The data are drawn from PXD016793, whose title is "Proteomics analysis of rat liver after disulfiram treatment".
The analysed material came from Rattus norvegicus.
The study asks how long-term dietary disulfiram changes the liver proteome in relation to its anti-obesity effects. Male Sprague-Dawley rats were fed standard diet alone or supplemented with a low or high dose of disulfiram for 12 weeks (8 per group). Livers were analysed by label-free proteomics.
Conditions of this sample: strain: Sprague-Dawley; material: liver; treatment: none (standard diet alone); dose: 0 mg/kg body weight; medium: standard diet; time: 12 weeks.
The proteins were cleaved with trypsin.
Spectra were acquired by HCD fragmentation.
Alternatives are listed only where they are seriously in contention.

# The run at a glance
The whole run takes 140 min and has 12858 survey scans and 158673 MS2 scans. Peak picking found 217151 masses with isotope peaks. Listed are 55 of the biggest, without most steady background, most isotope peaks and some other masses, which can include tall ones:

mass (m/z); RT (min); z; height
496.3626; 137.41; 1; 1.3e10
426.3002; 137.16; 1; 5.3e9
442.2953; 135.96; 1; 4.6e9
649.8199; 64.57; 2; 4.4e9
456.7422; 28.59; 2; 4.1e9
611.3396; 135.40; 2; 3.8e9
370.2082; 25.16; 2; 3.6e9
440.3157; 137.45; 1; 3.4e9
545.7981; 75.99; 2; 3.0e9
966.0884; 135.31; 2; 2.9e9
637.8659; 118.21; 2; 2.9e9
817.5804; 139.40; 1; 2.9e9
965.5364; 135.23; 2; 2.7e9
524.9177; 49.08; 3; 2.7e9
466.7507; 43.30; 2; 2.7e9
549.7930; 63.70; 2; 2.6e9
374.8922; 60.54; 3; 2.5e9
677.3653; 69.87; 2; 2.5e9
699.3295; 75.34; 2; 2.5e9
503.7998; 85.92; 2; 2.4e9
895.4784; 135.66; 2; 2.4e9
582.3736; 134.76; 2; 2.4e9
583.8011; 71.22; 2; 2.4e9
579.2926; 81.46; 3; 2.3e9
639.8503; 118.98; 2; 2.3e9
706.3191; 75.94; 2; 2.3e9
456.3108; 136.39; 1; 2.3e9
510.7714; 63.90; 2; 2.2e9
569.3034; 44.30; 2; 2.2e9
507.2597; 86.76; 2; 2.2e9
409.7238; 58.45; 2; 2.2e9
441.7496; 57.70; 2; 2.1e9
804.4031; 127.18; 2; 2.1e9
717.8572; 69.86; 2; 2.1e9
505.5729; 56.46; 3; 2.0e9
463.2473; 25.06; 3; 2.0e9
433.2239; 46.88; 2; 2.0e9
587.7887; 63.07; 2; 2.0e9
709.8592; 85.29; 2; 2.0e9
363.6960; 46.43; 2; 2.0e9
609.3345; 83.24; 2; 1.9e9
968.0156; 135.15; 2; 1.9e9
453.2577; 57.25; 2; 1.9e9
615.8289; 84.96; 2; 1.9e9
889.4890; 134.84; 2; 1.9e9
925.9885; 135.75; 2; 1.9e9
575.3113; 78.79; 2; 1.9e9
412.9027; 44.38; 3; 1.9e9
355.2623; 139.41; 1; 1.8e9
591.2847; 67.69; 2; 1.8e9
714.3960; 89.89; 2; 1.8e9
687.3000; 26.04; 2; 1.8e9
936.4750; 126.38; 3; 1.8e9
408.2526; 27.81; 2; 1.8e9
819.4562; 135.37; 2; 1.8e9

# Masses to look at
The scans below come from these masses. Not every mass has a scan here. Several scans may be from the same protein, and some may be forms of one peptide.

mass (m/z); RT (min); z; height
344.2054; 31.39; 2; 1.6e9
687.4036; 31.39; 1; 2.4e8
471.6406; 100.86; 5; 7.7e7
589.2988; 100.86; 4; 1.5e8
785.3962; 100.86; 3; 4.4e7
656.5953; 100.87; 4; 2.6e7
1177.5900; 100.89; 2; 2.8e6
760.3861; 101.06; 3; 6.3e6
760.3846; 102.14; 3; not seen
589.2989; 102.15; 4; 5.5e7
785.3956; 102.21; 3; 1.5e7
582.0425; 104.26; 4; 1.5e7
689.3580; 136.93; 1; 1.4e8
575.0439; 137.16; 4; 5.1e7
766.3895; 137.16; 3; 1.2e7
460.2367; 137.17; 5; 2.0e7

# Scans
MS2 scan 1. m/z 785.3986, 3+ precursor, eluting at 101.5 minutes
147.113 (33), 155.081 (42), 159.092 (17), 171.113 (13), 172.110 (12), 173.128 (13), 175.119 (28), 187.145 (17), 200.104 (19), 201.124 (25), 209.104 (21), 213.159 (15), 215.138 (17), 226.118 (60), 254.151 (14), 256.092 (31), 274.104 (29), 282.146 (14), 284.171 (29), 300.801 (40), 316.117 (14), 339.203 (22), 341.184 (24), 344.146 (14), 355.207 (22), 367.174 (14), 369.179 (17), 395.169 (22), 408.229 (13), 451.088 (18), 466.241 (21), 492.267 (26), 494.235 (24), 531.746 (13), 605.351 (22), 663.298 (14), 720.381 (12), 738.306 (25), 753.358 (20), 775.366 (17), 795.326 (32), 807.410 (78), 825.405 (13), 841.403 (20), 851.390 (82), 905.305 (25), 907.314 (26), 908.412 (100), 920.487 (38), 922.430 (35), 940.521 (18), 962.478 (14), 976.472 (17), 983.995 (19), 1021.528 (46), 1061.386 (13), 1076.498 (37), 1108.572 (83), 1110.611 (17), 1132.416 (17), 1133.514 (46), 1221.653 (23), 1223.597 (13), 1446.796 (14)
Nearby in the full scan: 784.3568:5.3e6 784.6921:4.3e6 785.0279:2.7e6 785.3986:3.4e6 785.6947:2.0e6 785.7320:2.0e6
Peptide matches:
1. AADHVE[Carbamidomethyl]DLPGALSTLSDLHAHK - 0.40
2. AADHVED[Carbamidomethyl]LPGALSTLSDLHAHK - 0.30
The peaks do not settle the modification site.
Protein: Hemoglobin subunit alpha-1/2 (Hba1, P01946) (or a close relative), if the peptide is right
Matched peaks for the leading candidate: 908.41 [b8], 1108.57 [y10], 807.41 [y7], 226.12 [int(PGA)], 1133.51 [b11], 1021.53 [y9], 920.49 [y8], 147.11 [y1], 795.33 [b7], 284.17 [y2], 492.27 [y4], 494.24 [b5], 1221.65 [y11], 339.20 [int(LPGA)], 355.21 [y3], 395.17 [b4], 605.35 [y5], 466.24 [a5], 367.17 [a4], 531.75 [b10++], 720.38 [y6]

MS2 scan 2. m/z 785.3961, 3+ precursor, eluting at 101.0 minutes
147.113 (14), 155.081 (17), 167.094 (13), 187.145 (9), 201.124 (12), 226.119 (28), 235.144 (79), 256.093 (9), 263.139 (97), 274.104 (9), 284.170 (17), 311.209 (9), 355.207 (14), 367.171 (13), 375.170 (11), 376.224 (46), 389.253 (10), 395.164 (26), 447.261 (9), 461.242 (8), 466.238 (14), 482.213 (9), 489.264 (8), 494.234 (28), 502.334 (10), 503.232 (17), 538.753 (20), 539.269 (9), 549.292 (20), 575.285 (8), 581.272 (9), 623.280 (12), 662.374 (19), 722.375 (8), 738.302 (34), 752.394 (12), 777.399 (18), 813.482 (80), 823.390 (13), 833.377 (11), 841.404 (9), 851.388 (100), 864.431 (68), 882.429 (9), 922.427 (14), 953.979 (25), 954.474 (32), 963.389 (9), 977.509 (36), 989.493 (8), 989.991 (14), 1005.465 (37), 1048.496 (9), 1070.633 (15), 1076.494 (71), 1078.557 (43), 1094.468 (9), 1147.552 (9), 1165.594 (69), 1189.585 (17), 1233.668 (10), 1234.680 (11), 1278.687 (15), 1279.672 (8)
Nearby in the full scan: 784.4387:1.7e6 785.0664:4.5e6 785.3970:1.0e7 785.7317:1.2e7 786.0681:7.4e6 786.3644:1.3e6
Peptide matches:
1. AADHVEDLPGALSTLSDLH[Carbamidomethyl]AHK - 0.90
Protein: Hemoglobin subunit alpha-1/2 (Hba1, P01946) (or a close relative)
Matched peaks: 851.39 [b8], 1076.49 [b11], 1165.59 [y10], 864.43 [y7], 1078.56 [y9], 1005.47 [b10], 977.51 [y8], 738.30 [b7], 226.12 [int(PGA)], 494.23 [b5], 395.16 [b4], 549.29 [y4], 538.75 [b11++], 662.37 [y5], 777.40 [y6], 1189.59 [b12], 155.08 [int(PG)], 503.23 [b10++], 284.17 [y2], 1278.69 [y11], 147.11 [y1], 466.24 [a5], 355.21 [y3], 367.17 [a4], 823.39 [a8], 623.28 [b6], 752.39 [y14++], 201.12 [int(LS)], 833.38 [b8-H2O], 489.26 [y8++]

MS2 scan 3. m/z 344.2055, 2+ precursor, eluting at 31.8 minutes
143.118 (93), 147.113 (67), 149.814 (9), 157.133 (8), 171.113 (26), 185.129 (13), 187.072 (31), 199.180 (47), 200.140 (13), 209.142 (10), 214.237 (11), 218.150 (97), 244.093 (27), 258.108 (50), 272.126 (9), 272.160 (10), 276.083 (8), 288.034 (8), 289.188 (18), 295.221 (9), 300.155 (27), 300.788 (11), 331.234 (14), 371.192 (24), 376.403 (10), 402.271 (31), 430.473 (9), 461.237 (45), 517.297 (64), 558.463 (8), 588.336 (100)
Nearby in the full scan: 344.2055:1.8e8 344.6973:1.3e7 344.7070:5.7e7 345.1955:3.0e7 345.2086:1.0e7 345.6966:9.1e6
Peptide matches:
1. VADALAK - 0.99
Protein: Hemoglobin subunit alpha-1/2 (Hba1, P01946) (or a close relative)
Matched peaks: 588.34 [y6], 218.15 [y2], 143.12 [a2], 147.11 [y1], 517.30 [y5], 258.11 [int(ADA)], 402.27 [y4], 187.07 [int(AD)], 300.16 [int(DAL)], 171.11 [b2], 371.19 [int(ADAL)], 331.23 [y3], 185.13 [int(AL)], 200.14 [y2-H2O], 157.13 [int(AL-CO)]

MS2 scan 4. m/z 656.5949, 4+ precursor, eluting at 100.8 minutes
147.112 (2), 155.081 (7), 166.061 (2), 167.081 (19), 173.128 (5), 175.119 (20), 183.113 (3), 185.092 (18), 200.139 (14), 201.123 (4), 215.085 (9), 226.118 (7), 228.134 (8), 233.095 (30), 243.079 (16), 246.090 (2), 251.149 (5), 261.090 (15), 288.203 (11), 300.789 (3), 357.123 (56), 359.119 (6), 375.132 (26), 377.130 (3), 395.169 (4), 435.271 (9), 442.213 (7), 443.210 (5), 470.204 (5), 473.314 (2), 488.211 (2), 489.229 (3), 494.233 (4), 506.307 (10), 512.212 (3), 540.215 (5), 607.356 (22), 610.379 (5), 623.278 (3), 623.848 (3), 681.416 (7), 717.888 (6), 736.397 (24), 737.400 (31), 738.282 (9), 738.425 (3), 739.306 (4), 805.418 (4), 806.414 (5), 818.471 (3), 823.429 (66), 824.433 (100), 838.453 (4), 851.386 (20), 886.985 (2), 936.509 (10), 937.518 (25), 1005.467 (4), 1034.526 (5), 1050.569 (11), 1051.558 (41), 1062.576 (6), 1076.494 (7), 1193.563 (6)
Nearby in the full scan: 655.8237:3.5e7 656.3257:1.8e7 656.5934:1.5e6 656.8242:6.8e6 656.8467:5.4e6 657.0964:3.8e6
Peptide matches:
1. AADHVEDLPGALSTLSDLHAHK[Carbamidomethyl]LR - 0.30
2. AADHVEDLPGALSTLSDLHAH[Carbamidomethyl]KLR - 0.05
The peaks do not settle the modification site.
Protein: Hemoglobin subunit alpha-1/2 (Hba1, P01946) (or a close relative), if the peptide is right
Matched peaks for the leading candidate: 175.12 [y1], 851.39 [b8], 288.20 [y2], 681.42 [y5], 1076.49 [b11], 717.89 [y12++], 610.38 [y4], 838.45 [y15++], 1005.47 [b10], 494.23 [b5], 395.17 [b4], 818.47 [y6], 623.28 [b6], 623.85 [y10++], 473.31 [y3], 886.99 [y16++]

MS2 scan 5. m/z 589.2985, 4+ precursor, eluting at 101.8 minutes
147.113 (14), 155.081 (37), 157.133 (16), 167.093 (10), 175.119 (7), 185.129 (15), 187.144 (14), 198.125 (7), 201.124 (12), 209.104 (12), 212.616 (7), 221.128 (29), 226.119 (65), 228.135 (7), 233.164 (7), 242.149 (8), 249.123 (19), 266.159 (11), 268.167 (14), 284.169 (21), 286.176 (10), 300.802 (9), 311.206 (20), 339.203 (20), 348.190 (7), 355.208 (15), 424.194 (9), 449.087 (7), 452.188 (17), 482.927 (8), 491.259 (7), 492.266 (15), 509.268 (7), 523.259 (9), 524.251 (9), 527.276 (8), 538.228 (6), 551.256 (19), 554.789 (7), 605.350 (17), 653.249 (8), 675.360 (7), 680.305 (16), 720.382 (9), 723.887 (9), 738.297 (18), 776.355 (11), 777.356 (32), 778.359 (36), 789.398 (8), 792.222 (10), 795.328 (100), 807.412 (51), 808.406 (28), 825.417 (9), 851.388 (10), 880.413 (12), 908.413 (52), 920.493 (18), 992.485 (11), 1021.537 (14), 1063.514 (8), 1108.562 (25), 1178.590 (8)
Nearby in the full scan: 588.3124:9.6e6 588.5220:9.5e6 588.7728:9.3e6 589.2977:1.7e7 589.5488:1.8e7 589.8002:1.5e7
The same neutral mass as scan 2, in a different charge state. A modification may sit on another residue here, which would move the fragments between the two sites. Shared peaks include scan 2's y1, y2 and y3.
Peptide matches:
1. AADH[Carbamidomethyl]VEDLPGALSTLSDLHAHK - 0.50
2. [Carbamidomethyl]-AADHVEDLPGALSTLSDLHAHK - 0.20
The peaks do not settle the modification site.
Protein: Hemoglobin subunit alpha-1/2 (Hba1, P01946) (or a close relative), if the peptide is right
Matched peaks for the leading candidate: 795.33 [b7], 226.12 [int(PGA)], 908.41 [b8], 807.41 [y7], 155.08 [int(PG)], 1108.56 [y10], 284.17 [y2], 339.20 [int(LPGA)], 551.26 [b5], 920.49 [y8], 452.19 [b4], 605.35 [y5], 157.13 [int(AL-CO)], 680.31 [b6], 492.27 [y4], 355.21 [y3], 185.13 [int(AL)], 1021.54 [y9], 147.11 [y1], 268.17 [int(LPG)], 880.41 [a8], 201.12 [int(LS)], 209.10 [int(HA)], 266.16 [y2-H2O], 523.26 [a5], 720.38 [y6], 723.89 [y14++], 424.19 [a4], 482.93 [y14+++], 789.40 [y7-H2O], 242.15 [int(GAL)], 675.36 [y13++], 554.79 [y10++], 538.23 [int(DH[Carbamidomethyl]VE)]

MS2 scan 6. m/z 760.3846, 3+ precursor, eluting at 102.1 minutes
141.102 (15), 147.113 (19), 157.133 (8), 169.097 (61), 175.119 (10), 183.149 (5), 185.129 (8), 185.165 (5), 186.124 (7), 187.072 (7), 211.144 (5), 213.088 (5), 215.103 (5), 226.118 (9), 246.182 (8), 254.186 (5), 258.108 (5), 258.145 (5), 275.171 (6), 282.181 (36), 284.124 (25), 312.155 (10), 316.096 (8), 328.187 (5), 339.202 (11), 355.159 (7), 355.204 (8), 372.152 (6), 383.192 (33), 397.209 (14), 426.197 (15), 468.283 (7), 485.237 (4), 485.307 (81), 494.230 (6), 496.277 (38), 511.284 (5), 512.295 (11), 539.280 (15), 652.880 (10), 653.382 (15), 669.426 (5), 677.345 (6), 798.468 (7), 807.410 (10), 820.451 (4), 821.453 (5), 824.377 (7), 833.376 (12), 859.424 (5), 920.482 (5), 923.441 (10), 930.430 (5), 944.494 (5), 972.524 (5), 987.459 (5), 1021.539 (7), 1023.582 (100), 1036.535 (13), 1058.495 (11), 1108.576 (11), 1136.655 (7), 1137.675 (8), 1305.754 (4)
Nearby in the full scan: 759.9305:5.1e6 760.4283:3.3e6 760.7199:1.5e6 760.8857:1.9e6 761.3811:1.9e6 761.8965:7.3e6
Peptide matches:
1. AADHVED[Dehydrated]LPGALSTLSDLHAHK - 0.25
2. AADHVE[Dehydrated]DLPGALSTLSDLHAHK - 0.05
The peaks do not settle the modification site.
Protein: Hemoglobin subunit alpha-1/2 (Hba1, P01946) (or a close relative), if the peptide is right
Matched peaks for the leading candidate: 147.11 [y1], 833.38 [b8], 1108.58 [y10], 1058.50 [b11], 807.41 [y7], 355.20 [y3], 1021.54 [y9], 494.23 [b5], 920.48 [y8], 258.11 [b3], 930.43 [b9], 987.46 [b10]

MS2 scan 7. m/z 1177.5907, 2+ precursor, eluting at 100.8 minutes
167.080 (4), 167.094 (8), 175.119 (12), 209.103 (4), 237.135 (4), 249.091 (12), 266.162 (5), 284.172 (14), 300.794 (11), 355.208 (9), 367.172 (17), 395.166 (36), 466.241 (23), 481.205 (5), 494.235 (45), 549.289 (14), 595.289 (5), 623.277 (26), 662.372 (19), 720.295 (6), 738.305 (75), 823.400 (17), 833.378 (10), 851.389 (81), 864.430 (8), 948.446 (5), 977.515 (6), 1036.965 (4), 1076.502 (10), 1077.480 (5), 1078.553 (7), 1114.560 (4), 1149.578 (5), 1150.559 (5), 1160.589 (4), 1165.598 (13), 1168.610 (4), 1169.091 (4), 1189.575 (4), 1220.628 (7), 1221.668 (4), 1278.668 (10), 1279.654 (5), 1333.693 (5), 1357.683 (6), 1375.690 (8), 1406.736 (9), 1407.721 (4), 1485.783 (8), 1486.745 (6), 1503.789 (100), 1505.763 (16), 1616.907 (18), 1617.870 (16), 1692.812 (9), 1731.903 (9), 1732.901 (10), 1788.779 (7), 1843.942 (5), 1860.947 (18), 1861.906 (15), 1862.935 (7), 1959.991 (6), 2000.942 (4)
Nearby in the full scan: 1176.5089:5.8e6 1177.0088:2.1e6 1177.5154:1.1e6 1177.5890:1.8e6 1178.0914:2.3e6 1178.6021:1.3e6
The same neutral mass as scan 2, in a different charge state and at about the same time. Recurring here: scan 2's y3, y4, y5, y7, y8, y9, y10 and y11.
Peptide matches:
1. AADHVEDLPGALSTLSDLH[Carbamidomethyl]AHK - 0.75
Protein: Hemoglobin subunit alpha-1/2 (Hba1, P01946) (or a close relative), if the peptide is right
Matched peaks: 1503.79 [y14], 851.39 [b8], 738.31 [b7], 494.24 [b5], 395.17 [b4], 623.28 [b6], 466.24 [a5], 662.37 [y5], 1860.95 [y17], 367.17 [a4], 284.17 [y2], 549.29 [y4], 1165.60 [y10], 1076.50 [b11], 1732.90 [y16 isotope], 1278.67 [y11], 833.38 [b8-H2O], 1406.74 [y13], 355.21 [y3], 1731.90 [y16], 1692.81 [b17], 864.43 [y7], 1485.78 [y14-H2O], 1078.55 [y9], 720.30 [b7-H2O], 1959.99 [y18], 977.52 [y8], 948.45 [b9], 595.29 [b12++], 481.21 [int(DHVE)], 266.16 [y2-H2O], 237.14 [int(HV)], 209.10 [int(AH)], 1189.58 [b12]

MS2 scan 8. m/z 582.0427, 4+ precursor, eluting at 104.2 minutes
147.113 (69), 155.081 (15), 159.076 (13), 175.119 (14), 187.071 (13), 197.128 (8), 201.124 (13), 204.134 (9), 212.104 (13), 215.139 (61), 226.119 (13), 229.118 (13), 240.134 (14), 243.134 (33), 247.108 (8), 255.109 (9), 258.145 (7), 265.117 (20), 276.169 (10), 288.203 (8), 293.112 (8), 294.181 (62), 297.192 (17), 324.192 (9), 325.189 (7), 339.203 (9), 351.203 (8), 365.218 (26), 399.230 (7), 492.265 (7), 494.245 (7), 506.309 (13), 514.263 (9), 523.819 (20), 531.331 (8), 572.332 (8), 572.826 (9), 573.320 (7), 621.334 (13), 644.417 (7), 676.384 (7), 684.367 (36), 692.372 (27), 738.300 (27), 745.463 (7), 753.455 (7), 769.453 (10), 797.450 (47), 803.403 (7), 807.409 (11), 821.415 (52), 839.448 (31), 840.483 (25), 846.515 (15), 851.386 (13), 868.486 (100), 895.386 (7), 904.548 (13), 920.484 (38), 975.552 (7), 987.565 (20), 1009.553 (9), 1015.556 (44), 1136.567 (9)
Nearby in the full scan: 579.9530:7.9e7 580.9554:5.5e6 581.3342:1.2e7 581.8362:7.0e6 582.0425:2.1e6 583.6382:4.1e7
Peptide matches:
1. AADHVEDLPGALS[Formyl]TLSDLHAHK - 0.25
2. AADHVEDLPGALST[Formyl]LSDLHAHK - 0.15
The peaks do not settle the modification site.
Protein: Hemoglobin subunit alpha-1/2 (Hba1, P01946) (or a close relative), if the peptide is right
Matched peaks for the leading candidate: 147.11 [y1], 920.48 [y8], 738.30 [b7], 851.39 [b8], 807.41 [y7], 1136.57 [y10], 494.25 [b5], 492.27 [y4], 803.40 [b16++]

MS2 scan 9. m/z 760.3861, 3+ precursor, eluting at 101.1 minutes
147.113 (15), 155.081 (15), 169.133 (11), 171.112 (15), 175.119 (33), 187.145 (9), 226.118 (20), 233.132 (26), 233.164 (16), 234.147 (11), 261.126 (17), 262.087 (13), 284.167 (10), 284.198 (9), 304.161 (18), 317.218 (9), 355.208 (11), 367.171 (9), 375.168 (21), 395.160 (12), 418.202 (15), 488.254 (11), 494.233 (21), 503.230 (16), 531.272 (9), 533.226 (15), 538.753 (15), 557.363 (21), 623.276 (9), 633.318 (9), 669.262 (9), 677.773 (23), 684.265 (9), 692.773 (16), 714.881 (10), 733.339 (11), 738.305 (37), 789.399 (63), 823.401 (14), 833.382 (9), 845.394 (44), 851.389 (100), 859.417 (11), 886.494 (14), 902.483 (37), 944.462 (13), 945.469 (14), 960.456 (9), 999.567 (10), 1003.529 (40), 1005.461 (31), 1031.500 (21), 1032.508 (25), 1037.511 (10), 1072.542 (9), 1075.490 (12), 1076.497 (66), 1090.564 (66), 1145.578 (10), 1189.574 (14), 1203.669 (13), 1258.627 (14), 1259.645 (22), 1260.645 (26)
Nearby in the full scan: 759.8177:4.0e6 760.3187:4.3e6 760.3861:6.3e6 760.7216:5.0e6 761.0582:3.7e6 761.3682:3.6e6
Relative to scan 2, the neutral mass is about 75.03 Da lighter. The peaks in common include scan 2's b10, b10++, b11, b11++, b12, y1, y2 and y3. Shifted by that mass, divided by the ion's charge: scan 2's y7 to 789.40, y8 to 902.48, y9 to 1003.53, y10 to 1090.56, y14++ to 714.88.
Peptide matches:
1. AADHVEDLPGALSTLSD[Dehydrated]LHAHK - 0.70
2. AADHVEDLPGALSTLS[Dehydrated]DLHAHK - 0.20
The peaks do not settle the modification site.
Protein: Hemoglobin subunit alpha-1/2 (Hba1, P01946) (or a close relative)
Matched peaks for the leading candidate: 851.39 [b8], 1090.56 [y10], 1076.50 [b11], 789.40 [y7], 1003.53 [y9], 738.31 [b7], 902.48 [y8], 1005.46 [b10], 494.23 [b5], 226.12 [int(PGA)], 503.23 [b10++], 538.75 [b11++], 155.08 [int(PG)], 147.11 [y1], 1189.57 [b12], 395.16 [b4], 355.21 [y3], 284.17 [y2], 714.88 [y14++], 623.28 [b6], 833.38 [b8-H2O], 1072.54 [y10-H2O], 367.17 [a4]

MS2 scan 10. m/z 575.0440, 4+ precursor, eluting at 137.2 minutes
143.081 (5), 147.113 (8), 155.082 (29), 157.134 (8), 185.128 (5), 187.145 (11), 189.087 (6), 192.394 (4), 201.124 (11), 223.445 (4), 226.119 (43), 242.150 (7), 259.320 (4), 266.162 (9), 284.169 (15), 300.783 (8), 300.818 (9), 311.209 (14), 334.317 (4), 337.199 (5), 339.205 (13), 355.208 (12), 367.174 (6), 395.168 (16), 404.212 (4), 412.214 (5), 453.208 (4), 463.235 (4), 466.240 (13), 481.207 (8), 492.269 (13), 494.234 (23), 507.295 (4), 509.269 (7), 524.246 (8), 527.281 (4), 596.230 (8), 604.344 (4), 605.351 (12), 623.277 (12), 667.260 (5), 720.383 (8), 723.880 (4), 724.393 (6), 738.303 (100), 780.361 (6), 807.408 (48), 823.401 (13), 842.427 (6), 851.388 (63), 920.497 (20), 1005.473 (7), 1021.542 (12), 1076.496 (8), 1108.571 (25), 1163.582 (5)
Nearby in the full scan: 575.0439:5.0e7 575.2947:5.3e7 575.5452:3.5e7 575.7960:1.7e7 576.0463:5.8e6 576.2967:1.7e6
Compared with scan 2, the neutral mass is about 57.02 Da lighter. Recurring here: that scan's b6, b7, b8, b10, b11, y1, y2 and y3. Moved by the same mass: that scan's y4 to 492.27, y5 to 605.35, y6 to 720.38, y7 to 807.41, y8 to 920.50.
Peptide matches:
1. AADHVEDLPGALSTLSDLHAHK - 0.99
Protein: Hemoglobin subunit alpha-1/2 (Hba1, P01946) (or a close relative)
Matched peaks: 738.30 [b7], 851.39 [b8], 807.41 [y7], 226.12 [int(PGA)], 155.08 [int(PG)], 1108.57 [y10], 494.23 [b5], 920.50 [y8], 395.17 [b4], 284.17 [y2], 339.21 [int(LPGA)], 466.24 [a5], 492.27 [y4], 623.28 [b6], 1021.54 [y9], 355.21 [y3], 605.35 [y5], 201.12 [int(LS)], 266.16 [y2-H2O], 1076.50 [b11], 481.21 [int(DHVE)], 157.13 [int(AL-CO)], 147.11 [y1], 720.38 [y6], 1005.47 [b10], 242.15 [int(GAL)], 367.17 [a4], 189.09 [int(ST)], 185.13 [int(AL)], 337.20 [y3-H2O], 143.08 [b2], 723.88 [y14++], 453.21 [int(SDLH)], 527.28 [int(PGALST)], 404.21 [y7++]

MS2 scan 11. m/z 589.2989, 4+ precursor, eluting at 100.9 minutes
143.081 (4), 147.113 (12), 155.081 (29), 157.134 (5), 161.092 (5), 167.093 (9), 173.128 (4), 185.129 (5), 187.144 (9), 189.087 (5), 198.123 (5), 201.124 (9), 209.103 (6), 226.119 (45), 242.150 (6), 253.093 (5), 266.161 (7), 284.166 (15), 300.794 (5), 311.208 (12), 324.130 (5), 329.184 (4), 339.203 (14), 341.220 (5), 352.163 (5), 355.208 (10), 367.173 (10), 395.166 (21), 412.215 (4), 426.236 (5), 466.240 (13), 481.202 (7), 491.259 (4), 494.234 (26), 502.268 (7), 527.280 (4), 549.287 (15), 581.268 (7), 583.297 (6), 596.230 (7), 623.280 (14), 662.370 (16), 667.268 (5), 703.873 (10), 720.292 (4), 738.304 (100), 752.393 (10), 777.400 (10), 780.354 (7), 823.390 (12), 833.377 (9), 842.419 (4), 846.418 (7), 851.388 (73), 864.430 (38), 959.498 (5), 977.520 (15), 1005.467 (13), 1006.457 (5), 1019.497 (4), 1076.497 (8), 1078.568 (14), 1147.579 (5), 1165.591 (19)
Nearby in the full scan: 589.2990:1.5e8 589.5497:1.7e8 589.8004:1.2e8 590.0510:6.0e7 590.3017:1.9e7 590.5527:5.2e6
The same neutral mass as scan 2, at another charge and at about the same time. The peaks in common include that scan's y4, y5, y6, y7, y8, y9, y10 and y14++.
Peptide matches:
1. AADHVEDLPGALSTLSDLH[Carbamidomethyl]AHK - 0.90
Protein: Hemoglobin subunit alpha-1/2 (Hba1, P01946) (or a close relative)
Matched peaks: 738.30 [b7], 851.39 [b8], 226.12 [int(PGA)], 864.43 [y7], 155.08 [int(PG)], 494.23 [b5], 395.17 [b4], 1165.59 [y10], 662.37 [y5], 977.52 [y8], 549.29 [y4], 623.28 [b6], 1078.57 [y9], 339.20 [int(LPGA)], 466.24 [a5], 1005.47 [b10], 823.39 [a8], 147.11 [y1], 355.21 [y3], 367.17 [a4], 777.40 [y6], 703.87 [y13++], 752.39 [y14++], 833.38 [b8-H2O], 201.12 [int(LS)], 1076.50 [b11], 846.42 [y7-H2O], 266.16 [y2-H2O], 481.20 [int(DHVE)], 242.15 [int(GAL)], 209.10 [int(AH)], 583.30 [y10++], 324.13 [int(ADH)], 185.13 [int(AL)], 157.13 [int(AL-CO)], 959.50 [y8-H2O], 253.09 [int(DH)], 189.09 [int(ST)], 352.16 [int(DHV)], 161.09 [int(ST-CO)], 426.24 [int(PGALS)], 1147.58 [y10-H2O], 329.18 [int(GALS)], 527.28 [int(PGALST)], 720.29 [b7-H2O], 173.13 [int(LS-CO)], 143.08 [b2]

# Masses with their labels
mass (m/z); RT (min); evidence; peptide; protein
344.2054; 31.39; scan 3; VADALAK; Hba1 (or a close relative)
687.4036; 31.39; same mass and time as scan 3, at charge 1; VADALAK; Hba1 (or a close relative)
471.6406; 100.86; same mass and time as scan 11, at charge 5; AADHVEDLPGALSTLSDLH[Carbamidomethyl]AHK; Hba1 (or a close relative)
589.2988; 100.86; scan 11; AADHVEDLPGALSTLSDLH[Carbamidomethyl]AHK; Hba1 (or a close relative)
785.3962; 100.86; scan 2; AADHVEDLPGALSTLSDLH[Carbamidomethyl]AHK; Hba1 (or a close relative)
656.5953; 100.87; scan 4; AADHVEDLPGALSTLSDLHAHK[Carbamidomethyl]LR (only a guess); Hba1 (or a close relative), if the peptide is right
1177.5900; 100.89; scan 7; AADHVEDLPGALSTLSDLH[Carbamidomethyl]AHK (uncertain); Hba1 (or a close relative), if the peptide is right
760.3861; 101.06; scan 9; AADHVEDLPGALSTLSD[Dehydrated]LHAHK (site uncertain); Hba1 (or a close relative)
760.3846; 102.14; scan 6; AADHVED[Dehydrated]LPGALSTLSDLHAHK (only a guess); Hba1 (or a close relative), if the peptide is right
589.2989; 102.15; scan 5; AADH[Carbamidomethyl]VEDLPGALSTLSDLHAHK (uncertain); Hba1 (or a close relative), if the peptide is right
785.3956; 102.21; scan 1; AADHVE[Carbamidomethyl]DLPGALSTLSDLHAHK (only a guess); Hba1 (or a close relative), if the peptide is right
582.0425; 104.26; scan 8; AADHVEDLPGALS[Formyl]TLSDLHAHK (only a guess); Hba1 (or a close relative), if the peptide is right
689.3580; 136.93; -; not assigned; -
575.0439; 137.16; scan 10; AADHVEDLPGALSTLSDLHAHK; Hba1 (or a close relative)
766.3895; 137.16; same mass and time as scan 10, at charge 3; AADHVEDLPGALSTLSDLHAHK; Hba1 (or a close relative)
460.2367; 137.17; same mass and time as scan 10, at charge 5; AADHVEDLPGALSTLSDLHAHK; Hba1 (or a close relative)

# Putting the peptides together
- Scans 2, 3, 9, 10 and 11: 2 peptides of Hemoglobin subunit alpha-1/2 (Hba1, P01946). These scans cover residues 63-91 of its 142 residues. Scans 1, 4, 5, 6, 7 and 8 may belong here too.